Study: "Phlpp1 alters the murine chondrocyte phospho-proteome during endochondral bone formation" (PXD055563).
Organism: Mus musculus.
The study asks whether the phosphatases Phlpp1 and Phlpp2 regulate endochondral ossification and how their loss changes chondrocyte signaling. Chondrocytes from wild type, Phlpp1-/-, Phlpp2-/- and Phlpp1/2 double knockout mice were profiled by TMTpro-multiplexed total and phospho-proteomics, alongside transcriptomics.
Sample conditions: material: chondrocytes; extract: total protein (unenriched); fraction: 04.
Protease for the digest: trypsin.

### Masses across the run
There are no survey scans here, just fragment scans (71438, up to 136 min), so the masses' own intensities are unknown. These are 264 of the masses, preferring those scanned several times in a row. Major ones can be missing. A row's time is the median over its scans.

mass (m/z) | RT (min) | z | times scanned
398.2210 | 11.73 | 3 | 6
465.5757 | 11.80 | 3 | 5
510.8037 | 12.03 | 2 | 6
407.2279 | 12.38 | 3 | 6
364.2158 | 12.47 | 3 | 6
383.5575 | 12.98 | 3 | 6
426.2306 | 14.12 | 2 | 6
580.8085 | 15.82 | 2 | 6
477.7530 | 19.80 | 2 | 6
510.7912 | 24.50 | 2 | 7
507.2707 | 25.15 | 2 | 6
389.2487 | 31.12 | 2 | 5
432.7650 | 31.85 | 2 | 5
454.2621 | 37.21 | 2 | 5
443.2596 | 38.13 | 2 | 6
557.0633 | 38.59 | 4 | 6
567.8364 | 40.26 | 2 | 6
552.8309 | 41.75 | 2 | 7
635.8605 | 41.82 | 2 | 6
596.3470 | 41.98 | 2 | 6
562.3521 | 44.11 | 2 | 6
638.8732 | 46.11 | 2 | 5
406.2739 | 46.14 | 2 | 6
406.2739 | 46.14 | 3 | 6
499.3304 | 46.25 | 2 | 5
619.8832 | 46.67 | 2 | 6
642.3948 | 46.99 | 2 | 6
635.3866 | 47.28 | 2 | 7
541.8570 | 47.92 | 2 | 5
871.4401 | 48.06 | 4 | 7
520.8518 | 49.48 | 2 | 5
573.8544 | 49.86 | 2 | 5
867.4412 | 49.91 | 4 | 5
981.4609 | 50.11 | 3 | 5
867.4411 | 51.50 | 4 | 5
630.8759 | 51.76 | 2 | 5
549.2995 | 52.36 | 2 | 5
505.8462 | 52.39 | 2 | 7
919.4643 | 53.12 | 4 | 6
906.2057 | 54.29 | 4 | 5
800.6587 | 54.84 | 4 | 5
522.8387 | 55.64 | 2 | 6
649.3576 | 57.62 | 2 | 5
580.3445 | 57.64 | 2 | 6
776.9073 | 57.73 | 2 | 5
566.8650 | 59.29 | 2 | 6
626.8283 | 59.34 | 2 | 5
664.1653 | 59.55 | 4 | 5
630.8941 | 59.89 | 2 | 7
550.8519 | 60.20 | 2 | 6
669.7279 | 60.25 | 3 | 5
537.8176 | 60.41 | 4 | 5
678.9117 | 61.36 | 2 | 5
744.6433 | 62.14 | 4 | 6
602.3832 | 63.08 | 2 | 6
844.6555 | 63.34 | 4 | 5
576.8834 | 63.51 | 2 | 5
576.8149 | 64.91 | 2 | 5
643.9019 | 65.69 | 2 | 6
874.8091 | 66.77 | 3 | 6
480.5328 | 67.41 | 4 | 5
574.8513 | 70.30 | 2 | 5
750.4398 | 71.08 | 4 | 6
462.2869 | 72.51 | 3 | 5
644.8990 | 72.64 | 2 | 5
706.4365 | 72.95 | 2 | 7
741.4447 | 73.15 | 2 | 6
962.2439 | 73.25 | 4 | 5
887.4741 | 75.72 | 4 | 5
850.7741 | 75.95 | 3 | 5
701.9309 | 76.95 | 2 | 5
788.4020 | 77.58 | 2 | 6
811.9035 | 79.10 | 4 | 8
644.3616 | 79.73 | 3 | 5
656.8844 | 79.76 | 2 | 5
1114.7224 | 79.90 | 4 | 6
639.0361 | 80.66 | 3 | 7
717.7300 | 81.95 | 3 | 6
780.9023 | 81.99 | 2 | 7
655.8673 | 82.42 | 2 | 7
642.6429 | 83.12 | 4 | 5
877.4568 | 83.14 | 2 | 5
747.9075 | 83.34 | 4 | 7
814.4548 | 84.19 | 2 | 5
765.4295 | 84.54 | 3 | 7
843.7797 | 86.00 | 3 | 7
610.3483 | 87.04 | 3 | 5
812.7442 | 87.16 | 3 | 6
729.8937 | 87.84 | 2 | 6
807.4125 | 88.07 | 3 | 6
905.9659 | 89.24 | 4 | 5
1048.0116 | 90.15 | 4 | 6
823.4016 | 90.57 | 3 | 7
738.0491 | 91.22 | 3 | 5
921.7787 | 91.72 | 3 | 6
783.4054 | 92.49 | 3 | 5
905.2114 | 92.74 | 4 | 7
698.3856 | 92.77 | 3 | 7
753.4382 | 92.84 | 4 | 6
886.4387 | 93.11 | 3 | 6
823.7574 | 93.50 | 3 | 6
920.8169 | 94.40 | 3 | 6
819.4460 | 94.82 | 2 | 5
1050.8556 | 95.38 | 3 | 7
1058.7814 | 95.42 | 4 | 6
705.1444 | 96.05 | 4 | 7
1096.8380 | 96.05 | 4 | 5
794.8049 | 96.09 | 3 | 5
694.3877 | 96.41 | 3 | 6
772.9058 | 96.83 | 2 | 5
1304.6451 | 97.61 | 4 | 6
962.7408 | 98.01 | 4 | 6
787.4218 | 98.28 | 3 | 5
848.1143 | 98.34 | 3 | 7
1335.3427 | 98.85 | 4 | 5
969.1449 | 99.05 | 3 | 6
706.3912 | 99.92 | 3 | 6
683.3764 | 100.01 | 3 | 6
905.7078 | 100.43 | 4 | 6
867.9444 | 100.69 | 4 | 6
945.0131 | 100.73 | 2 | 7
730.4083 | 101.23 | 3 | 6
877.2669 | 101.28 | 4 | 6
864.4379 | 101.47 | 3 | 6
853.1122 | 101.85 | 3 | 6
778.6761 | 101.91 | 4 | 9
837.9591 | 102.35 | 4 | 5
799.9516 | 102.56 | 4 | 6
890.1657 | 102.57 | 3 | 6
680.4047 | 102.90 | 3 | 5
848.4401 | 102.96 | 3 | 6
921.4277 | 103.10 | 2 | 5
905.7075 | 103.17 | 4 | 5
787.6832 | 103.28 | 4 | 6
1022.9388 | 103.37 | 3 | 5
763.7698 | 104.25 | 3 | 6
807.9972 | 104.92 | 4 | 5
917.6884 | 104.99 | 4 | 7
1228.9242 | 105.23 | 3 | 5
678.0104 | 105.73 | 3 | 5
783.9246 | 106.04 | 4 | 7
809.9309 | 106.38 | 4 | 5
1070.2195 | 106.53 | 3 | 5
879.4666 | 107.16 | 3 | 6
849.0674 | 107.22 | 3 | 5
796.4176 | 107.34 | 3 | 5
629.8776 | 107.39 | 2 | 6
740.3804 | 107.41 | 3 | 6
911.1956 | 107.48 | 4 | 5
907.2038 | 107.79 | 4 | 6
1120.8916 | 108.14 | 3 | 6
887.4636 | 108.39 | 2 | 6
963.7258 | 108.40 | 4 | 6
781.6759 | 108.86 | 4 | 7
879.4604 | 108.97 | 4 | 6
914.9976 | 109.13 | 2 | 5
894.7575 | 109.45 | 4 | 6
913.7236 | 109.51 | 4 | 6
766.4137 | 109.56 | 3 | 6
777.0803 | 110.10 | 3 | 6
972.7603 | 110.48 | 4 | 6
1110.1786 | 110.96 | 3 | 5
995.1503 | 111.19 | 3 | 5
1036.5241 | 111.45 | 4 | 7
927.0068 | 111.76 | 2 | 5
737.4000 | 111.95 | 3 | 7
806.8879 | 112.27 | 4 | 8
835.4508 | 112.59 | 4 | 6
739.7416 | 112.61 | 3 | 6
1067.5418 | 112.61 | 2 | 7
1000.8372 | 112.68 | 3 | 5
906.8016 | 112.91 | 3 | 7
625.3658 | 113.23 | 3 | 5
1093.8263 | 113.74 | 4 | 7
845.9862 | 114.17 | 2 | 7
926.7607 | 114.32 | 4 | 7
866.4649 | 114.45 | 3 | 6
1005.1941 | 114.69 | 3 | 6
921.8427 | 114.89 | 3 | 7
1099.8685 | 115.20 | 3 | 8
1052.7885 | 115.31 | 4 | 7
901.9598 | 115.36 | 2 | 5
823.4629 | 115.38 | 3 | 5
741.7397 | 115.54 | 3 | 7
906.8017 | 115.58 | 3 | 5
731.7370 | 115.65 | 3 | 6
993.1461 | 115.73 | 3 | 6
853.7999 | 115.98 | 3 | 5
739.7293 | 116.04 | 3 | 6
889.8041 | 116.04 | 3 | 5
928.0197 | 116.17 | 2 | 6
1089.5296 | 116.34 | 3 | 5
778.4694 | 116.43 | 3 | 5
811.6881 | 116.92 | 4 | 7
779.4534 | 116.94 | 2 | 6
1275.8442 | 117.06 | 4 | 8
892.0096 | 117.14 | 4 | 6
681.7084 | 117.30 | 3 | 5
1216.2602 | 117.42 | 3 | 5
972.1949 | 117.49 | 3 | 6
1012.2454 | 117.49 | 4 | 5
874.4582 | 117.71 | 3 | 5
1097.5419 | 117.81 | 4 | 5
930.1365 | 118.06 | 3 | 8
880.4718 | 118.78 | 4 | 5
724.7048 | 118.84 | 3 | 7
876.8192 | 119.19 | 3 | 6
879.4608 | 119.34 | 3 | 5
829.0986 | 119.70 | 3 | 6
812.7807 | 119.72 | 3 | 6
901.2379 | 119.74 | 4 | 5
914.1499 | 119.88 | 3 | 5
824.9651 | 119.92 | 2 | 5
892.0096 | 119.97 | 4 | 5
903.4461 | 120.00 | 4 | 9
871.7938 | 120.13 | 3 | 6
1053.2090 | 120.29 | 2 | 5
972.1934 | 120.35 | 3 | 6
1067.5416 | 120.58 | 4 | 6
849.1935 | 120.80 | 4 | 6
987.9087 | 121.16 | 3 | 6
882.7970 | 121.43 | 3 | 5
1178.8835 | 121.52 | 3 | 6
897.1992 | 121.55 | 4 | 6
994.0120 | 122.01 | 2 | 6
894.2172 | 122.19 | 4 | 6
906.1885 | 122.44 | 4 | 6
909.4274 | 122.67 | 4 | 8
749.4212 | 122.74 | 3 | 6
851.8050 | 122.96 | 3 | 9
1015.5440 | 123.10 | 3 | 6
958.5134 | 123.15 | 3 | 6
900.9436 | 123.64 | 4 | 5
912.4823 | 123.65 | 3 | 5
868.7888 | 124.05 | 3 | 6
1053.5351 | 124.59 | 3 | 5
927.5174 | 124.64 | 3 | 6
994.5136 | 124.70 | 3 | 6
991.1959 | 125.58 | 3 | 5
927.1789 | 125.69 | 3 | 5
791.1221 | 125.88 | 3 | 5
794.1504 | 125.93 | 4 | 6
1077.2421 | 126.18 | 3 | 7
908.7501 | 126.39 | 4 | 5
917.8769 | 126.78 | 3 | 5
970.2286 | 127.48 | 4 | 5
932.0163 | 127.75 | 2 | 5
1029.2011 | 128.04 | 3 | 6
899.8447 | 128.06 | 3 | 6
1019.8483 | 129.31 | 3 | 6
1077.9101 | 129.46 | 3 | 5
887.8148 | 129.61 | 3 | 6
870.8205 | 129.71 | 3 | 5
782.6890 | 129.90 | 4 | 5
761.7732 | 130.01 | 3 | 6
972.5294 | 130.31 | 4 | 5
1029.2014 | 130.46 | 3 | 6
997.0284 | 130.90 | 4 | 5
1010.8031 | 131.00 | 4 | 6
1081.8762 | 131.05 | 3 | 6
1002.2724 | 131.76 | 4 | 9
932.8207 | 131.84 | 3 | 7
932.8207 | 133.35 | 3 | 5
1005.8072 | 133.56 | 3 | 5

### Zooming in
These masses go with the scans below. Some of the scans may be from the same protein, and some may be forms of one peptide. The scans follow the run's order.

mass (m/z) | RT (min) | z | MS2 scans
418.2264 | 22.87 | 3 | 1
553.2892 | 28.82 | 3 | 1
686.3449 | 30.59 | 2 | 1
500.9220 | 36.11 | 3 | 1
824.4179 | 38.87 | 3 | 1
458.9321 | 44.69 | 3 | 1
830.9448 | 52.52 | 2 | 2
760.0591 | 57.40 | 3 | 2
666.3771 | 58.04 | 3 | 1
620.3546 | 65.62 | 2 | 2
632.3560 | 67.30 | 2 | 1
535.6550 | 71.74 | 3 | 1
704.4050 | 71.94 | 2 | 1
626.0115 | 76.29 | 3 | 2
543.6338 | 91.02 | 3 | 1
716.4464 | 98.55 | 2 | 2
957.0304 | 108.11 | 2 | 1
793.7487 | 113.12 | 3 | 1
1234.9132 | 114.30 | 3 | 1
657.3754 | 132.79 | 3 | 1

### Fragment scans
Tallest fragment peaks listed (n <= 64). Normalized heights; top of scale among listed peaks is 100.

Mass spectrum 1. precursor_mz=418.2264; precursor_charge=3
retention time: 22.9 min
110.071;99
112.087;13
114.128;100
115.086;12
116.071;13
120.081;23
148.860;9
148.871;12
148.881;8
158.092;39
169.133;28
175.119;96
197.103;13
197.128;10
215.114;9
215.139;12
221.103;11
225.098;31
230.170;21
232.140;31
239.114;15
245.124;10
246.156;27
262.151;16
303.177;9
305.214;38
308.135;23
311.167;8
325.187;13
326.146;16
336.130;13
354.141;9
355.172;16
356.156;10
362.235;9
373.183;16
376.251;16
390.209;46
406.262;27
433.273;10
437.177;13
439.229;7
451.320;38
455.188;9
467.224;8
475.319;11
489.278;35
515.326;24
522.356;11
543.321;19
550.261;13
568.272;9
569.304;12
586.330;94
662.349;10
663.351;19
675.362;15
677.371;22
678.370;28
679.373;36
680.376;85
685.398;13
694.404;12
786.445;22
Leading candidate: LESHTVPVQSR, 99%
Protein: DNA (cytosine-5)-methyltransferase 1 (Dnmt1, P13864)
Assignments: [(175.119, "y1"), (262.151, "y2"), (390.209, "y3"), (489.278, "y4"), (586.330, "y5"), (685.398, "y6"), (786.445, "y7"), (467.224, "b4"), (568.272, "b5"), (158.092, "y1-NH3"), (245.124, "y2-NH3"), (373.183, "y3-NH3"), (569.304, "y5-NH3"), (550.261, "b5-H2O"), (215.139, "a2"), (439.229, "a4"), (308.135, "SHT-H2O internal"), (325.187, "PVQ internal"), (326.146, "SHT internal"), (336.130, "ESH-H2O internal"), (354.141, "ESH internal"), (455.188, "ESHT internal"), (110.071, "immonium H"), (112.087, "immonium R-NH3")]

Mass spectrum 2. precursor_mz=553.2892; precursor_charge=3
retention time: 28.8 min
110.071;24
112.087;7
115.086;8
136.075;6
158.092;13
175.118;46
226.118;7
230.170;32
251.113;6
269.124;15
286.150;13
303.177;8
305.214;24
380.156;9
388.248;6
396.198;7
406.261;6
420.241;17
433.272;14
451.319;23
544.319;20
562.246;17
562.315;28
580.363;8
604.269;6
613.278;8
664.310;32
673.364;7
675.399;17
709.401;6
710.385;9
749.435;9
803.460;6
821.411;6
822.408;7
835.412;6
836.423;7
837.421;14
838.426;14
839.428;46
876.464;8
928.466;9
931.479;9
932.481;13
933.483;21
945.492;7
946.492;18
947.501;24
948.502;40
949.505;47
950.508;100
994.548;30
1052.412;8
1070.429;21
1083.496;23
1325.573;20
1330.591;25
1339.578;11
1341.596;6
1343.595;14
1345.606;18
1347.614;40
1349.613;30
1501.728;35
Leading candidate: (+304.21)-DEDEREEK(+304.21), 90%
Protein: DNA (cytosine-5)-methyltransferase 1 (Dnmt1, P13864)
Assignments: [(451.319, "y1"), (580.363, "y2"), (709.401, "y3"), (994.548, "y5"), (420.241, "b1"), (664.310, "b3"), (604.269, "b7++"), (112.087, "immonium R-NH3"), (305.214, "whole tag")]
Likely co-fragmented peptide: (+304.21)-QELQAGR, charge 2, m/z 553.32; its peaks: y1 175.118, y3 303.177, y5 544.319, b2 562.315, y6 673.364, b3 675.399, b4 803.460

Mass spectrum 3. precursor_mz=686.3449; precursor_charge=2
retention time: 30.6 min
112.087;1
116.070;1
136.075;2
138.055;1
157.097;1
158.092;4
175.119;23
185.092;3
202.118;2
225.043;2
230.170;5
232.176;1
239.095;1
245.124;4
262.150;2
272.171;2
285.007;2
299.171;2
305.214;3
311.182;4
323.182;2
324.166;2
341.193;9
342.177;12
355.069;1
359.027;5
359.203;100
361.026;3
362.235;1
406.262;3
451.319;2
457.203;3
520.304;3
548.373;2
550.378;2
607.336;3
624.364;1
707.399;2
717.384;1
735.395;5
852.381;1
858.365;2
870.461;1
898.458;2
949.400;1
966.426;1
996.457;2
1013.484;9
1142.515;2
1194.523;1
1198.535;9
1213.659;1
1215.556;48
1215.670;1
Leading candidate: (+304.21)-TNSQYDPSR, 99%
Protein: tRNA N(3)-cytidine methyltransferase METTL2 (Mettl2, Q8BMK1)
Assignments: [(175.119, "y1"), (262.150, "y2"), (359.203, "y3"), (852.381, "y7"), (966.426, "y8"), (406.262, "b1"), (520.304, "b2"), (607.336, "b3"), (735.395, "b4"), (898.458, "b5"), (1013.484, "b6"), (158.092, "y1-NH3"), (245.124, "y2-NH3"), (341.193, "y3-H2O"), (342.177, "y3-NH3"), (457.203, "y4-NH3"), (949.400, "y8-NH3"), (717.384, "b4-H2O"), (996.457, "b6-NH3"), (707.399, "a4"), (870.461, "a5"), (157.097, "PS-CO internal"), (185.092, "PS internal"), (112.087, "immonium R-NH3"), (136.075, "immonium Y"), (305.214, "whole tag")]

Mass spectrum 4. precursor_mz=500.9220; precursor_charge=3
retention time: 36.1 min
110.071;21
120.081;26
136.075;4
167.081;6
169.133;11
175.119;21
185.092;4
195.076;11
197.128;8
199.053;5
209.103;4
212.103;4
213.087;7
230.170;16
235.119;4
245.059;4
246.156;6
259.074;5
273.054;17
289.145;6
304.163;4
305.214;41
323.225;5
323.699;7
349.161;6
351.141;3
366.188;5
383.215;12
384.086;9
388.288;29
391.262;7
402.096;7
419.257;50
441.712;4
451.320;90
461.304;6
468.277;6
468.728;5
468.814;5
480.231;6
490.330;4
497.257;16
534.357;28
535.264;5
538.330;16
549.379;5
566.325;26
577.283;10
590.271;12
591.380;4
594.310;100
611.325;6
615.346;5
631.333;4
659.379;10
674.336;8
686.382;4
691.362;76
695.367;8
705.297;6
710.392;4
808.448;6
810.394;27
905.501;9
Leading candidate: (+304.21)-NFEDPPNHAR, 99%
Protein: DNA (cytosine-5)-methyltransferase 1 (Dnmt1, P13864)
Assignments: [(175.119, "y1"), (246.156, "y2"), (383.215, "y3"), (497.257, "y4"), (594.310, "y5"), (691.362, "y6"), (419.257, "b1"), (566.325, "b2"), (695.367, "b3"), (810.394, "b4"), (366.188, "y3-NH3"), (480.231, "y4-NH3"), (577.283, "y5-NH3"), (289.145, "y5-NH3++"), (674.336, "y6-NH3"), (391.262, "a1"), (538.330, "a2"), (185.092, "DP-CO internal"), (209.103, "HA internal"), (212.103, "PN internal"), (213.087, "DP internal"), (349.161, "PNH internal"), (110.071, "immonium H"), (120.081, "immonium F"), (305.214, "whole tag")]

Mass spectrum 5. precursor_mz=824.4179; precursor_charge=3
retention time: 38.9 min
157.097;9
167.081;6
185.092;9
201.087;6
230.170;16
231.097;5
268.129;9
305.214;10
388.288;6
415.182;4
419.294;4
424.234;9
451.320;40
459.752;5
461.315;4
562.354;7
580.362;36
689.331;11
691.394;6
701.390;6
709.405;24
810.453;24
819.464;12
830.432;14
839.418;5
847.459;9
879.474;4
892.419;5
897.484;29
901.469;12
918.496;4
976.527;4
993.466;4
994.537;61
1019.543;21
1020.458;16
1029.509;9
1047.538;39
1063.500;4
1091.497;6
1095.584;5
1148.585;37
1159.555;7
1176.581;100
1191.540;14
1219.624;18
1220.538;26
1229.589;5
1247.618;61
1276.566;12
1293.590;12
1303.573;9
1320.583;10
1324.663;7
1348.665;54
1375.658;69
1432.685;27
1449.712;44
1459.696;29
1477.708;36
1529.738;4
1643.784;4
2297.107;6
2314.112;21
Leading candidate: (+304.21)-REQEAEEAETPSTEEK(+304.21), 99%
Protein: m7GpppX diphosphatase (Dcps, Q9DAR7)
Assignments: [(451.320, "y1"), (580.362, "y2"), (709.405, "y3"), (810.453, "y4"), (897.484, "y5"), (994.537, "y6"), (1095.584, "y7"), (461.315, "b1"), (847.459, "b4"), (424.234, "b4++"), (918.496, "b5"), (459.752, "b5++"), (1047.538, "b6"), (1176.581, "b7"), (1247.618, "b8"), (1477.708, "b10"), (562.354, "y2-H2O"), (691.394, "y3-H2O"), (879.474, "y5-H2O"), (976.527, "y6-H2O"), (701.390, "b3-NH3"), (830.432, "b4-NH3"), (901.469, "b5-NH3"), (1159.555, "b7-NH3"), (1459.696, "b10-H2O"), (1643.784, "b12-H2O"), (819.464, "a4"), (1019.543, "a6"), (1148.585, "a7"), (1219.624, "a8"), (1449.712, "a10"), (157.097, "PS-CO internal"), (167.081, "PS-H2O internal"), (185.092, "PS internal"), (201.087, "EA internal"), (231.097, "ET internal"), (415.182, "ETPS internal"), (305.214, "whole tag")]

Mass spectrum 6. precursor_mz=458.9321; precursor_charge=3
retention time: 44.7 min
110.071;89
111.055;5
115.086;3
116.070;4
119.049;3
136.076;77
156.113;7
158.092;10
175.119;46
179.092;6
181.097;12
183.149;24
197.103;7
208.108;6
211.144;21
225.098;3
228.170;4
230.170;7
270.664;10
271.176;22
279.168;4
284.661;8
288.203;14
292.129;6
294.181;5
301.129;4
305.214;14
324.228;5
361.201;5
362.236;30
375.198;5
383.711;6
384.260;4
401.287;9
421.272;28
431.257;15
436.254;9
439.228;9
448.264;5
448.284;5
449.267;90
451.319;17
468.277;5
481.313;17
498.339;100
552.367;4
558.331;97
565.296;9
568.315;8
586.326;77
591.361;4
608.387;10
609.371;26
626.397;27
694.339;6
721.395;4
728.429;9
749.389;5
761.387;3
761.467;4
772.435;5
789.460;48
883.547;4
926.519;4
Leading candidate: (+304.21)-GSHYQPILR, 99%
Protein: DNA (cytosine-5)-methyltransferase 1 (Dnmt1, P13864)
Assignments: [(175.119, "y1"), (288.203, "y2"), (401.287, "y3"), (498.339, "y4"), (626.397, "y5"), (789.460, "y6"), (926.519, "y7"), (362.236, "b1"), (449.267, "b2"), (586.326, "b3"), (749.389, "b4"), (375.198, "b4++"), (439.228, "b5++"), (158.092, "y1-NH3"), (271.176, "y2-NH3"), (384.260, "y3-NH3"), (481.313, "y4-NH3"), (609.371, "y5-NH3"), (772.435, "y6-NH3"), (431.257, "b2-H2O"), (568.315, "b3-H2O"), (284.661, "b3-H2O++"), (421.272, "a2"), (558.331, "a3"), (721.395, "a4"), (183.149, "PI-CO internal"), (197.103, "SH-CO internal"), (211.144, "PI internal"), (225.098, "SH internal"), (292.129, "YQ internal"), (301.129, "HY internal"), (324.228, "PIL internal"), (110.071, "immonium H"), (136.076, "immonium Y"), (305.214, "whole tag")]

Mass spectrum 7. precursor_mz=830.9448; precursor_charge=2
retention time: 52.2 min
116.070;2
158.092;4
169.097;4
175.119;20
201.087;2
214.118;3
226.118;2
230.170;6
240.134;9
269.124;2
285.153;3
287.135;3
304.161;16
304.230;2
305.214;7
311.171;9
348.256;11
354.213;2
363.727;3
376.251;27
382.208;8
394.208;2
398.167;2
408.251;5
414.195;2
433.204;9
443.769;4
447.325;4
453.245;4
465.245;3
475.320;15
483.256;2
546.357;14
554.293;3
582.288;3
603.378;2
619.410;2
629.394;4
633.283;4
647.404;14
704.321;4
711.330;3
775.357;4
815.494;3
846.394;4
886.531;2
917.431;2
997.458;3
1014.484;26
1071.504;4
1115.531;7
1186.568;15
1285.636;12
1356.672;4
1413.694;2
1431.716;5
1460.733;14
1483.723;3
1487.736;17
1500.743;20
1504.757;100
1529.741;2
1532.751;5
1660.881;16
Leading candidate: (+304.21)-AVATPAAAAAEEER, 99%
Protein: Large neutral amino acids transporter small subunit 1 (Slc7a5, Q9Z127)
Assignments: [(175.119, "y1"), (304.161, "y2"), (433.204, "y3"), (633.283, "y5"), (704.321, "y6"), (775.357, "y7"), (846.394, "y8"), (917.431, "y9"), (1014.484, "y10"), (1115.531, "y11"), (1186.568, "y12"), (1285.636, "y13"), (376.251, "b1"), (475.320, "b2"), (546.357, "b3"), (647.404, "b4"), (815.494, "b6"), (886.531, "b7"), (158.092, "y1-NH3"), (287.135, "y2-NH3"), (997.458, "y10-NH3"), (629.394, "b4-H2O"), (348.256, "a1"), (447.325, "a2"), (619.410, "a4"), (1660.881, "p"), (169.097, "PA internal"), (201.087, "AE internal"), (214.118, "AAA internal"), (240.134, "PAA internal"), (285.153, "AAAA internal"), (311.171, "PAAA internal"), (382.208, "PAAAA internal"), (453.245, "PAAAAA internal"), (305.214, "whole tag")]

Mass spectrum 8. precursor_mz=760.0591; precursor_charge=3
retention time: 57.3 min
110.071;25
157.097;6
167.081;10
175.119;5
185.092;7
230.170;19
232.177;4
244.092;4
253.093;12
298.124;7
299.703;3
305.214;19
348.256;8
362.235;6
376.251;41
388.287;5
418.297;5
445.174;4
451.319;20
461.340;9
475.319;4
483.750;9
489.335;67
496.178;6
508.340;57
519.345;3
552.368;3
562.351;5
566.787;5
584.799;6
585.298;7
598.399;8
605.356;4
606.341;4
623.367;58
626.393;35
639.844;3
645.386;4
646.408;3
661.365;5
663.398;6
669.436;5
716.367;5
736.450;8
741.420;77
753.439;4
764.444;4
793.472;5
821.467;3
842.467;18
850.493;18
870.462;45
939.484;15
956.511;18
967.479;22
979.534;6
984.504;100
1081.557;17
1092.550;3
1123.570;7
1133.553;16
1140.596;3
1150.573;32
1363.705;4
Leading candidate: (+304.21)-AIHDENPSMEGGIN(+0.98)GK(+304.21), 99%
Protein: DNA (cytosine-5)-methyltransferase 1 (Dnmt1, P13864)
Assignments: [(451.319, "y1"), (508.340, "y2"), (623.367, "y3"), (736.450, "y4"), (793.472, "y5"), (850.493, "y6"), (979.534, "y7"), (376.251, "b1"), (489.335, "b2"), (626.393, "b3"), (741.420, "b4"), (870.462, "b5"), (984.504, "b6"), (1081.557, "b7"), (584.799, "b8++"), (605.356, "y3-H2O"), (606.341, "y3-NH3"), (967.479, "b6-NH3"), (483.750, "b6-H2O++"), (1150.573, "b8-H2O"), (348.256, "a1"), (461.340, "a2"), (598.399, "a3"), (842.467, "a5"), (956.511, "a6"), (157.097, "PS-CO internal"), (167.081, "PS-H2O internal"), (185.092, "PS internal"), (244.092, "EN internal"), (253.093, "HD internal"), (445.174, "PSME internal"), (496.178, "HDEN internal"), (110.071, "immonium H"), (305.214, "whole tag"), (585.298, "b8++ iso1")]

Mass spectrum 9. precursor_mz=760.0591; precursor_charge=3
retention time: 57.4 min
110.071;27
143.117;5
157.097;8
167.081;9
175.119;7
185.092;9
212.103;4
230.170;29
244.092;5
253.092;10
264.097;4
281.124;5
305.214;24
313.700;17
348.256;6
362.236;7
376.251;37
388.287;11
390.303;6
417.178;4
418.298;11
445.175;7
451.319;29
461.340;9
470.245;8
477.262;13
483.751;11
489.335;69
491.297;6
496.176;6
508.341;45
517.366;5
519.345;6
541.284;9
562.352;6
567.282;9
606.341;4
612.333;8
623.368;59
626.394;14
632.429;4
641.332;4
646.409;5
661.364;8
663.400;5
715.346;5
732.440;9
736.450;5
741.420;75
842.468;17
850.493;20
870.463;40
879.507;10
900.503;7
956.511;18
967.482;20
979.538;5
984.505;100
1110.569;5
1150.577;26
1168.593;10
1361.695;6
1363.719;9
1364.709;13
The same precursor as scan 8 and at about the same time. Shared peaks include that scan's b5, b6, y1, y2, y3, y4, y6 and y7.
Leading candidate: (+304.21)-AIHDENPSMEGGIN(+0.98)GK(+304.21), 99%
Protein: DNA (cytosine-5)-methyltransferase 1 (Dnmt1, P13864)
Assignments: [(451.319, "y1"), (508.341, "y2"), (623.368, "y3"), (736.450, "y4"), (850.493, "y6"), (979.538, "y7"), (1110.569, "y8"), (376.251, "b1"), (489.335, "b2"), (626.394, "b3"), (313.700, "b3++"), (741.420, "b4"), (870.463, "b5"), (984.505, "b6"), (541.284, "b7++"), (1168.593, "b8"), (606.341, "y3-NH3"), (967.482, "b6-NH3"), (483.751, "b6-H2O++"), (1150.577, "b8-H2O"), (348.256, "a1"), (461.340, "a2"), (842.468, "a5"), (956.511, "a6"), (157.097, "PS-CO internal"), (167.081, "PS-H2O internal"), (185.092, "PS internal"), (212.103, "NP internal"), (244.092, "EN internal"), (253.092, "HD internal"), (445.175, "PSME internal"), (496.176, "HDEN internal"), (110.071, "immonium H"), (305.214, "whole tag")]

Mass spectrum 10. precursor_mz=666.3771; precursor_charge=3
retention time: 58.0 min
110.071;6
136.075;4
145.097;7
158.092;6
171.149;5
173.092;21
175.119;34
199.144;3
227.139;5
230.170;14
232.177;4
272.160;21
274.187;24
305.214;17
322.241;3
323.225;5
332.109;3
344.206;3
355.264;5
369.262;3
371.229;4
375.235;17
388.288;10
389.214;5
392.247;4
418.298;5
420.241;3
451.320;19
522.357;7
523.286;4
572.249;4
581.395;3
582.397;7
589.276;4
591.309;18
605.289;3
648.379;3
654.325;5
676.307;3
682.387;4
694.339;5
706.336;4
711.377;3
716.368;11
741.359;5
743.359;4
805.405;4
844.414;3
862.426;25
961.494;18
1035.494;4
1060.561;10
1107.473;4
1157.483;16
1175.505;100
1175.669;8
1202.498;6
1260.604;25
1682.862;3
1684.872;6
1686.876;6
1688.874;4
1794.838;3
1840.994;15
Leading candidate: (+304.21)-K(+304.21)PQSLEDTDLSR, 99%
Protein: Monoacylglycerol lipase ABHD2 (Abhd2, Q9QXM0)
Assignments: [(175.119, "y1"), (375.235, "y3"), (591.309, "y5"), (706.336, "y6"), (1035.494, "y9"), (1260.604, "y11"), (369.262, "b1++"), (158.092, "y1-NH3"), (305.214, "whole tag")]
Likely co-fragmented peptide: (+304.21)-SMMSPMADR, charge 2, m/z 665.32; its peaks: b2 523.286, y5 589.276, b3 654.325, y6 676.307, b4 741.359

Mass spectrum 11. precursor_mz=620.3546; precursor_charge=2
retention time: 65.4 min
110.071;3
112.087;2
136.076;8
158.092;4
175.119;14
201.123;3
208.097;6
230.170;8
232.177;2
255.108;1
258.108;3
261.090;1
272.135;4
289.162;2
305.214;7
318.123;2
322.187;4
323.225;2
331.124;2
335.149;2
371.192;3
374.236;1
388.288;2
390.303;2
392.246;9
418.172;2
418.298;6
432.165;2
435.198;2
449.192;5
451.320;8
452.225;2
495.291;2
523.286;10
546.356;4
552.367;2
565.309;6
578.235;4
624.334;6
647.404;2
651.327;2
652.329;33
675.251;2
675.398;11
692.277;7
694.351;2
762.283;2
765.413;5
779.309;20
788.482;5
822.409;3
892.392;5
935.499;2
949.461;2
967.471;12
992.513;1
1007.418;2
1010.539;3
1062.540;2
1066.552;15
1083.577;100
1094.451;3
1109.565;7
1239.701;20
Leading candidate: (+304.21)-LQEIYNR, 99%
Protein: Rho guanine nucleotide exchange factor 2 (Arhgef2, Q60875)
Assignments: [(175.119, "y1"), (289.162, "y2"), (452.225, "y3"), (565.309, "y4"), (694.351, "y5"), (822.409, "y6"), (418.298, "b1"), (546.356, "b2"), (675.398, "b3"), (788.482, "b4"), (158.092, "y1-NH3"), (272.135, "y2-NH3"), (435.198, "y3-NH3"), (390.303, "a1"), (647.404, "a3"), (1239.701, "p"), (112.087, "immonium R-NH3"), (136.076, "immonium Y"), (305.214, "whole tag")]
Likely co-fragmented peptide: (+304.21)-SMELSDISNENC(+57.02)R, charge 3, m/z 620.29; its peaks: y2 335.149, y3 449.192, b2 523.286, y4 578.235, b3 652.329, y5 692.277, b4 765.413, y6 779.309, y7 892.392, b6 967.471, y8 1007.418, y9 1094.451

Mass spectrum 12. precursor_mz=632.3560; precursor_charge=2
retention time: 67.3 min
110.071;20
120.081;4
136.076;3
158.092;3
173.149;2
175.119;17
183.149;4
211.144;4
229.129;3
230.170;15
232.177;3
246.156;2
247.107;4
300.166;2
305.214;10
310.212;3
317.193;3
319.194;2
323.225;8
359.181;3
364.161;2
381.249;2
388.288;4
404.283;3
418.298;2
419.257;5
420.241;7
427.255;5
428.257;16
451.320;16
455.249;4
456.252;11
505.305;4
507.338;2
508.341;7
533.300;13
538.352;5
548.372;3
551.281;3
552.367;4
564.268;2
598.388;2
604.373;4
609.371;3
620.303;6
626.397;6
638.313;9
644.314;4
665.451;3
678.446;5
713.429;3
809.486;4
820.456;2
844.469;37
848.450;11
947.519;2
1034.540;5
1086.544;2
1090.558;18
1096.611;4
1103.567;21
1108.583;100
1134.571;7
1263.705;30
Leading candidate: (+304.21)-DMSPLVAAR, 99%
Protein: DNA (cytosine-5)-methyltransferase 1 (Dnmt1, P13864)
Assignments: [(175.119, "y1"), (246.156, "y2"), (317.193, "y3"), (626.397, "y6"), (713.429, "y7"), (844.469, "y8"), (420.241, "b1"), (551.281, "b2"), (638.313, "b3"), (848.450, "b5"), (947.519, "b6"), (158.092, "y1-NH3"), (229.129, "y2-NH3"), (300.166, "y3-NH3"), (609.371, "y6-NH3"), (620.303, "b3-H2O"), (820.456, "a5"), (1263.705, "p"), (310.212, "PLV internal"), (381.249, "PLVA internal"), (305.214, "whole tag")]

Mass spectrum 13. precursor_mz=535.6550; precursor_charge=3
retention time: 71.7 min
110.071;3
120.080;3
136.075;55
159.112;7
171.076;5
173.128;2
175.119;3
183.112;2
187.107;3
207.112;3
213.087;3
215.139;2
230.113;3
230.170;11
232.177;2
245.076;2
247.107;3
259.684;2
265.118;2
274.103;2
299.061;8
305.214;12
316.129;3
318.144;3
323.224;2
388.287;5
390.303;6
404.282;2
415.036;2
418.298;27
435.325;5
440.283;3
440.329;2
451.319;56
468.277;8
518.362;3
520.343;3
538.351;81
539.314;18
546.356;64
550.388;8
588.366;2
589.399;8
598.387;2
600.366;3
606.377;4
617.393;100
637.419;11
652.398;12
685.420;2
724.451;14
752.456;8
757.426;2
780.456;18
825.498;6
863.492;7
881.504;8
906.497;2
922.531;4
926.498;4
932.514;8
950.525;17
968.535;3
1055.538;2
Leading candidate: (+304.21)-LQAYTSVSK(+304.21), 99%
Protein: Nck-associated protein 1 (Nckap1, P28660) (or a close relative)
Assignments: [(451.319, "y1"), (538.351, "y2"), (637.419, "y3"), (724.451, "y4"), (825.498, "y5"), (418.298, "b1"), (546.356, "b2"), (617.393, "b3"), (780.456, "b4"), (881.504, "b5"), (968.535, "b6"), (520.343, "y2-H2O"), (600.366, "b3-NH3"), (863.492, "b5-H2O"), (950.525, "b6-H2O"), (390.303, "a1"), (518.362, "a2"), (589.399, "a3"), (752.456, "a4"), (159.112, "SV-CO internal"), (187.107, "SV internal"), (247.107, "YT-H2O internal"), (265.118, "YT internal"), (136.075, "immonium Y"), (305.214, "whole tag")]

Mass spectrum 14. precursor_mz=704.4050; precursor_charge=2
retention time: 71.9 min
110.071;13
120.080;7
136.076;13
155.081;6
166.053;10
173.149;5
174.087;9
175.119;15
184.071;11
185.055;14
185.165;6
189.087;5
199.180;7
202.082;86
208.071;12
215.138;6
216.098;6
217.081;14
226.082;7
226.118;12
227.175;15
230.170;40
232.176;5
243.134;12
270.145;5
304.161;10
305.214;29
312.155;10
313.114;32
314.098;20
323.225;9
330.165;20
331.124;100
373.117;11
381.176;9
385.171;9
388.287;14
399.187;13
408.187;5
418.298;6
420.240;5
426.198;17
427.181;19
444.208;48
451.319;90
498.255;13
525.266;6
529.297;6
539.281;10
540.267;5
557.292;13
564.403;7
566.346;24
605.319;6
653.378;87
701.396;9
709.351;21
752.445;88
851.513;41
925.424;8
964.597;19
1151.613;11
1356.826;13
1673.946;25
Leading candidate: NSELLVVSDK(+304.21), 99%
Protein: Nucleolar protein 14 (Nop14, Q8R3N1)
Assignments: [(451.319, "y1"), (566.346, "y2"), (653.378, "y3"), (752.445, "y4"), (851.513, "y5"), (964.597, "y6"), (202.082, "b2"), (331.124, "b3"), (444.208, "b4"), (557.292, "b5"), (184.071, "b2-H2O"), (185.055, "b2-NH3"), (313.114, "b3-H2O"), (314.098, "b3-NH3"), (426.198, "b4-H2O"), (427.181, "b4-NH3"), (539.281, "b5-H2O"), (540.267, "b5-NH3"), (174.087, "a2"), (529.297, "a5"), (189.087, "SE-CO internal"), (199.180, "LL-CO internal"), (215.138, "EL-CO internal"), (217.081, "SE internal"), (227.175, "LL internal"), (243.134, "EL internal"), (312.155, "SEL-H2O internal"), (330.165, "SEL internal"), (305.214, "whole tag")]

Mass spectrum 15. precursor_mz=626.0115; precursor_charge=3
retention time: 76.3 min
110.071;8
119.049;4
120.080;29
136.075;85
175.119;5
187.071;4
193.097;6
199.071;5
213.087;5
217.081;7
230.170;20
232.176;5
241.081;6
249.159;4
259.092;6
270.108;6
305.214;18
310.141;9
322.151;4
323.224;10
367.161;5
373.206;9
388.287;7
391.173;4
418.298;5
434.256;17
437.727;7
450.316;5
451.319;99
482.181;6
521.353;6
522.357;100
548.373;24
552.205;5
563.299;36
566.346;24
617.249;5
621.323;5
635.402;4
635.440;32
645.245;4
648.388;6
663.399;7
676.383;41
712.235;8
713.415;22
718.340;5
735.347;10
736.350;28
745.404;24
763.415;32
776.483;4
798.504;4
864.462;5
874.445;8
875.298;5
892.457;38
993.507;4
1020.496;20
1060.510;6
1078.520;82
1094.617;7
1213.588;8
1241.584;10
Leading candidate: (+304.21)-EELSEEGYLAK(+304.21), 99%
Protein: DNA (cytosine-5)-methyltransferase 1 (Dnmt1, P13864)
Assignments: [(451.319, "y1"), (522.357, "y2"), (635.440, "y3"), (798.504, "y4"), (434.256, "b1"), (563.299, "b2"), (676.383, "b3"), (763.415, "b4"), (892.457, "b5"), (1078.520, "b7"), (1241.584, "b8"), (745.404, "b4-H2O"), (874.445, "b5-H2O"), (1060.510, "b7-H2O"), (648.388, "a3"), (864.462, "a5"), (1213.588, "a8"), (187.071, "EG internal"), (199.071, "SE-H2O internal"), (217.081, "SE internal"), (241.081, "EE-H2O internal"), (259.092, "EE internal"), (136.075, "immonium Y"), (305.214, "whole tag")]

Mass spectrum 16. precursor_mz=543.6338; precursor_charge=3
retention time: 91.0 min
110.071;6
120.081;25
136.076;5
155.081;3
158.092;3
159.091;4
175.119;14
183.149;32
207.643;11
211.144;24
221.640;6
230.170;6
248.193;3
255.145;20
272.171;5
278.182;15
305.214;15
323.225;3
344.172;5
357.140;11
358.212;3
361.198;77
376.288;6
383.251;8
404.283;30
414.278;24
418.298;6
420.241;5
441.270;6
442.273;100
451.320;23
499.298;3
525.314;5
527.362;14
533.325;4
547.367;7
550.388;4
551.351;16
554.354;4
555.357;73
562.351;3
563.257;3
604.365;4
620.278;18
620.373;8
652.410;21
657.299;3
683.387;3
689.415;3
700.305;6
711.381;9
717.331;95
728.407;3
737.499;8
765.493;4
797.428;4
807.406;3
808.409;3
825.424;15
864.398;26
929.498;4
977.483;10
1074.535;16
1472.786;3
Leading candidate: (+304.21)-HIPLFPGSDWR, 99%
Protein: DNA (cytosine-5)-methyltransferase 1 (Dnmt1, P13864)
Assignments: [(175.119, "y1"), (361.198, "y2"), (563.257, "y4"), (620.278, "y5"), (717.331, "y6"), (864.398, "y7"), (977.483, "y8"), (1074.535, "y9"), (442.273, "b1"), (221.640, "b1++"), (555.357, "b2"), (278.182, "b2++"), (652.410, "b3"), (765.493, "b4"), (383.251, "b4++"), (158.092, "y1-NH3"), (344.172, "y2-NH3"), (700.305, "y6-NH3"), (414.278, "a1"), (527.362, "a2"), (737.499, "a4"), (155.081, "PG internal"), (183.149, "IP-CO internal"), (211.144, "IP internal"), (357.140, "PGSD internal"), (358.212, "PLF internal"), (110.071, "immonium H"), (120.081, "immonium F"), (159.091, "immonium W"), (305.214, "whole tag")]

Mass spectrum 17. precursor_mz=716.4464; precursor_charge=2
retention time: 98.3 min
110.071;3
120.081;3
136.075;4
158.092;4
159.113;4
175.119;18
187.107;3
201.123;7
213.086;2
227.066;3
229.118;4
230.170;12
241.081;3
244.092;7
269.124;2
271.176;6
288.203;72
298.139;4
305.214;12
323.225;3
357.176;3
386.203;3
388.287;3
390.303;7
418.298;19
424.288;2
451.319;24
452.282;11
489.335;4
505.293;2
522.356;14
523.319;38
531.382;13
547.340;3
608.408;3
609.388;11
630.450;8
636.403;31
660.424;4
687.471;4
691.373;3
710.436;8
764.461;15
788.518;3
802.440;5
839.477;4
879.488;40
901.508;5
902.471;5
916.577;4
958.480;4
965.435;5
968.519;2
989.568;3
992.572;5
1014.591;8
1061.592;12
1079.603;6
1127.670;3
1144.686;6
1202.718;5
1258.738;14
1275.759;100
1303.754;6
Leading candidate: (+304.21)-LLVGTQIDLR, 99%
Protein: Cell division control protein 42 homolog (Cdc42, P60766)
Assignments: [(175.119, "y1"), (288.203, "y2"), (802.440, "y7"), (901.508, "y8"), (1014.591, "y9"), (418.298, "b1"), (531.382, "b2"), (630.450, "b3"), (687.471, "b4"), (788.518, "b5"), (916.577, "b6"), (1144.686, "b8"), (158.092, "y1-NH3"), (271.176, "y2-NH3"), (386.203, "y3-NH3"), (1127.670, "b8-NH3"), (390.303, "a1"), (357.176, "QID internal"), (305.214, "whole tag")]

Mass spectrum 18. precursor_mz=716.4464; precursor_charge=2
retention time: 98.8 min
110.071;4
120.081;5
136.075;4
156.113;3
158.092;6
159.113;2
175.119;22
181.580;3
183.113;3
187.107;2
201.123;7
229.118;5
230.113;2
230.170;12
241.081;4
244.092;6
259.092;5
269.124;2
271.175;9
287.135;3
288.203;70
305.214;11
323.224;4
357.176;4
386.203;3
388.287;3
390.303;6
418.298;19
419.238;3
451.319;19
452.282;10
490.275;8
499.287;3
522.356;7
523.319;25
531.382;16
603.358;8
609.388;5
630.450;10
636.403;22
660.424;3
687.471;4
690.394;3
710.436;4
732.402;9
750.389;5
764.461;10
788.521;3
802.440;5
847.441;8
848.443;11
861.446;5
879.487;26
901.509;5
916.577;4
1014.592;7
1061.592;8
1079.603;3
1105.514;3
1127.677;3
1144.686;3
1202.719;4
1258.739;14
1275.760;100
Same precursor as scan 17. Shared peaks include that scan's b5, b6, b8, y1, y2, y7, y8 and y9.
Leading candidate: (+304.21)-LLVGTQIDLR, 99%
Protein: Cell division control protein 42 homolog (Cdc42, P60766)
Assignments: [(175.119, "y1"), (288.203, "y2"), (802.440, "y7"), (901.509, "y8"), (1014.592, "y9"), (418.298, "b1"), (531.382, "b2"), (630.450, "b3"), (687.471, "b4"), (788.521, "b5"), (916.577, "b6"), (1144.686, "b8"), (158.092, "y1-NH3"), (271.175, "y2-NH3"), (386.203, "y3-NH3"), (499.287, "y4-NH3"), (390.303, "a1"), (269.124, "GTQ-H2O internal"), (287.135, "GTQ internal"), (357.176, "QID internal"), (305.214, "whole tag")]

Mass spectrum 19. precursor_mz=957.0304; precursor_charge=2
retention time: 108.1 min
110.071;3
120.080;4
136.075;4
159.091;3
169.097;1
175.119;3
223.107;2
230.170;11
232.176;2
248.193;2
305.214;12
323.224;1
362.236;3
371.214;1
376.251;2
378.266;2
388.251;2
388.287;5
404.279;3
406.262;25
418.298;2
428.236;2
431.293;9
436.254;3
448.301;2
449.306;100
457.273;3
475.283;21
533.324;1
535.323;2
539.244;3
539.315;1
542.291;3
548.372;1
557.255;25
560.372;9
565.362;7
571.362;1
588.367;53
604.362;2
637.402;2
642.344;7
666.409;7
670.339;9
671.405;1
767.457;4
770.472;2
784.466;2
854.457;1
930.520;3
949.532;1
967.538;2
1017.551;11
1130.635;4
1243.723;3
Leading candidate: (+304.21)-TC(+47.98)LLISYTTNK(+304.21), 90%
Protein: Cell division control protein 42 homolog (Cdc42, P60766)
Assignments: [(565.362, "y2"), (666.409, "y3"), (767.457, "y4"), (930.520, "y5"), (1017.551, "y6"), (1130.635, "y7"), (1243.723, "y8"), (406.262, "b1"), (557.255, "b2"), (670.339, "b3"), (539.244, "b2-H2O"), (378.266, "a1"), (642.344, "a3"), (136.075, "immonium Y"), (305.214, "whole tag")]

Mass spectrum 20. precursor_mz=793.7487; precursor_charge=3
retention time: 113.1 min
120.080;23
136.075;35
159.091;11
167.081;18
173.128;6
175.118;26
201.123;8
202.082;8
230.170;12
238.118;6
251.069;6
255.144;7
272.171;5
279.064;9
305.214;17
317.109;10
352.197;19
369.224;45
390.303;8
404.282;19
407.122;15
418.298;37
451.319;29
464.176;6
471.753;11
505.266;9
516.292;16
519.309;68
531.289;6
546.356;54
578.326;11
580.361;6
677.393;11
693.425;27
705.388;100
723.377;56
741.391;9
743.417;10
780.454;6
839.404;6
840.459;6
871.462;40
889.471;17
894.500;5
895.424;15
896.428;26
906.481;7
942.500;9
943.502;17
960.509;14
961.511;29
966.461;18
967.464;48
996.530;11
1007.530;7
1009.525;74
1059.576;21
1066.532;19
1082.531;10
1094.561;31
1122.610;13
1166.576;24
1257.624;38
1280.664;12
Leading candidate: (+304.21)-LQFSNDIYSTYNLFPPR, 99%
Protein: m7GpppX diphosphatase (Dcps, Q9DAR7)
Assignments: [(175.118, "y1"), (272.171, "y2"), (369.224, "y3"), (516.292, "y4"), (743.417, "y6"), (906.481, "y7"), (1007.530, "y8"), (1094.561, "y9"), (1257.624, "y10"), (418.298, "b1"), (546.356, "b2"), (693.425, "b3"), (780.454, "b4"), (894.500, "b5"), (1009.525, "b6"), (1122.610, "b7"), (255.144, "y2-NH3"), (352.197, "y3-NH3"), (390.303, "a1"), (317.109, "SND internal"), (464.176, "FSND internal"), (120.080, "immonium F"), (136.075, "immonium Y"), (305.214, "whole tag")]

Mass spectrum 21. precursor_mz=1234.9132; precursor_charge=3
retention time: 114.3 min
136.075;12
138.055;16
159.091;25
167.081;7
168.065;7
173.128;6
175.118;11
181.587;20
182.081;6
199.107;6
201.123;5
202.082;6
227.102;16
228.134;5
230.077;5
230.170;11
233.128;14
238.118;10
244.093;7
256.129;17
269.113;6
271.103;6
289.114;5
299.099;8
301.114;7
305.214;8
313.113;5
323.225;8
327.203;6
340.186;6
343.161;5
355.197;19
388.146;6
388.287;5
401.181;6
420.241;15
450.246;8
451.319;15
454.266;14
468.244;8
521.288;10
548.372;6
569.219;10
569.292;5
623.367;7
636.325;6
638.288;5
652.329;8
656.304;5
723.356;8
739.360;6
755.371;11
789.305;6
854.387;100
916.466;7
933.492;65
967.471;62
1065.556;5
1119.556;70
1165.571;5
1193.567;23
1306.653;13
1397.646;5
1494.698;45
Leading candidate: (+304.21)-DTMSDLPEIQNGASNSEIPYN(+0.98)GEPLSWFQR selected as M+2, 90%
Protein: DNA (cytosine-5)-methyltransferase 1 (Dnmt1, P13864)
Assignments: [(175.118, "y1"), (450.246, "y3"), (636.325, "y4"), (723.356, "y5"), (933.492, "y7"), (1119.556, "y9"), (1397.646, "y11"), (1494.698, "y12"), (420.241, "b1"), (521.288, "b2"), (652.329, "b3"), (739.360, "b4"), (854.387, "b5"), (967.471, "b6"), (1193.567, "b8"), (1306.653, "b9"), (916.466, "y7-NH3"), (1165.571, "a8"), (173.128, "LS-CO internal"), (199.107, "PE-CO internal"), (201.123, "LS internal"), (202.082, "SN internal"), (227.102, "PE internal"), (271.103, "SNS-H2O internal"), (289.114, "SNS internal"), (340.186, "LPE internal"), (468.244, "PEIQ internal"), (136.075, "immonium Y"), (159.091, "immonium W"), (305.214, "whole tag")]

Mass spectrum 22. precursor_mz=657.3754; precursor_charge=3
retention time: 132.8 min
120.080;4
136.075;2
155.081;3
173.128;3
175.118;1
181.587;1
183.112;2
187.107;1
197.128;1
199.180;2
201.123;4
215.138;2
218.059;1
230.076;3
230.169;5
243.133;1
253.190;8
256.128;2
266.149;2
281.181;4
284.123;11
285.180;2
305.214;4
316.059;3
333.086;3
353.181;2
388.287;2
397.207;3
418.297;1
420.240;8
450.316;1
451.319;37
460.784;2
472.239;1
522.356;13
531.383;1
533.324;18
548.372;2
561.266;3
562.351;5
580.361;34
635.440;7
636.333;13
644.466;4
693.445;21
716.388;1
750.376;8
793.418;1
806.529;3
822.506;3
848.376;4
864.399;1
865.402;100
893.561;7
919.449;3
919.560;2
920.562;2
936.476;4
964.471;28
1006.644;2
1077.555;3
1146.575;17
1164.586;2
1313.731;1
Leading candidate: (+304.21)-DICNDVLSLLEK(+304.21), 99%
Protein: 14-3-3 protein zeta/delta (Ywhaz, P63101)
Assignments: [(451.319, "y1"), (580.361, "y2"), (693.445, "y3"), (806.529, "y4"), (893.561, "y5"), (1006.644, "y6"), (420.240, "b1"), (533.324, "b2"), (636.333, "b3"), (750.376, "b4"), (865.402, "b5"), (964.471, "b6"), (1077.555, "b7"), (1164.586, "b8"), (562.351, "y2-H2O"), (848.376, "b5-NH3"), (1146.575, "b8-H2O"), (936.476, "a6"), (173.128, "LS-CO internal"), (183.112, "LS-H2O internal"), (201.123, "LS internal"), (215.138, "LE-CO internal"), (218.059, "CN internal"), (230.076, "ND internal"), (243.133, "LE internal"), (333.086, "CND internal"), (305.214, "whole tag")]

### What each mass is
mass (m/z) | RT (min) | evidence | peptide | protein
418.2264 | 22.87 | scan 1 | LESHTVPVQSR | Dnmt1
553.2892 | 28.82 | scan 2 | (+304.21)-DEDEREEK(+304.21) | Dnmt1
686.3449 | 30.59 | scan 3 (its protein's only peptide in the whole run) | (+304.21)-TNSQYDPSR | Mettl2 (rests on one peptide)
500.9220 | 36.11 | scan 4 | (+304.21)-NFEDPPNHAR | Dnmt1
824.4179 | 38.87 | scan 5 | (+304.21)-REQEAEEAETPSTEEK(+304.21) | Dcps
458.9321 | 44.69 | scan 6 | (+304.21)-GSHYQPILR | Dnmt1
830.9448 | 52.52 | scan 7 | (+304.21)-AVATPAAAAAEEER | Slc7a5
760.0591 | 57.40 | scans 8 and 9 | (+304.21)-AIHDENPSMEGGIN(+0.98)GK(+304.21) | Dnmt1
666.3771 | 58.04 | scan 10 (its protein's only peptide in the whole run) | (+304.21)-K(+304.21)PQSLEDTDLSR | Abhd2 (rests on one peptide)
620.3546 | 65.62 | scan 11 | (+304.21)-LQEIYNR | Arhgef2
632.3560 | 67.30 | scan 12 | (+304.21)-DMSPLVAAR | Dnmt1
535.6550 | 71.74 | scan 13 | (+304.21)-LQAYTSVSK(+304.21) | Nckap1 (or a close relative)
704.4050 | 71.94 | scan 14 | NSELLVVSDK(+304.21) | Nop14
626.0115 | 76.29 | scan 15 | (+304.21)-EELSEEGYLAK(+304.21) | Dnmt1
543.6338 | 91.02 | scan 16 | (+304.21)-HIPLFPGSDWR | Dnmt1
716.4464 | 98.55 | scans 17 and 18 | (+304.21)-LLVGTQIDLR | Cdc42
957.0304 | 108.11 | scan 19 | (+304.21)-TC(+47.98)LLISYTTNK(+304.21) | Cdc42
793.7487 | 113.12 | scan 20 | (+304.21)-LQFSNDIYSTYNLFPPR | Dcps
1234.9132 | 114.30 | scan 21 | (+304.21)-DTMSDLPEIQNGASNSEIPYN(+0.98)GEPLSWFQR selected as M+2 | Dnmt1
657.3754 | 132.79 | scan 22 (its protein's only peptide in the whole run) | (+304.21)-DICNDVLSLLEK(+304.21) | Ywhaz (rests on one peptide)

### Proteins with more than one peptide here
- Scans 1, 2, 4, 6, 8, 9, 12, 15, 16 and 21: 9 peptides of DNA (cytosine-5)-methyltransferase 1 (Dnmt1, P13864). These scans cover residues 71-81, 313-320, 329-339, 447-462, 1098-1107, 1372-1401, 1405-1413, 1419-1427 and 1430-1440 of its 1620 residues.
- Scans 5 and 20: 2 peptides of m7GpppX diphosphatase (Dcps, Q9DAR7). These scans cover residues 12-27 and 105-121 of its 338 residues.
- Scans 17, 18 and 19: 2 peptides of Cell division control protein 42 homolog (Cdc42, P60766). These scans cover residues 17-27 and 111-120 of its 191 residues.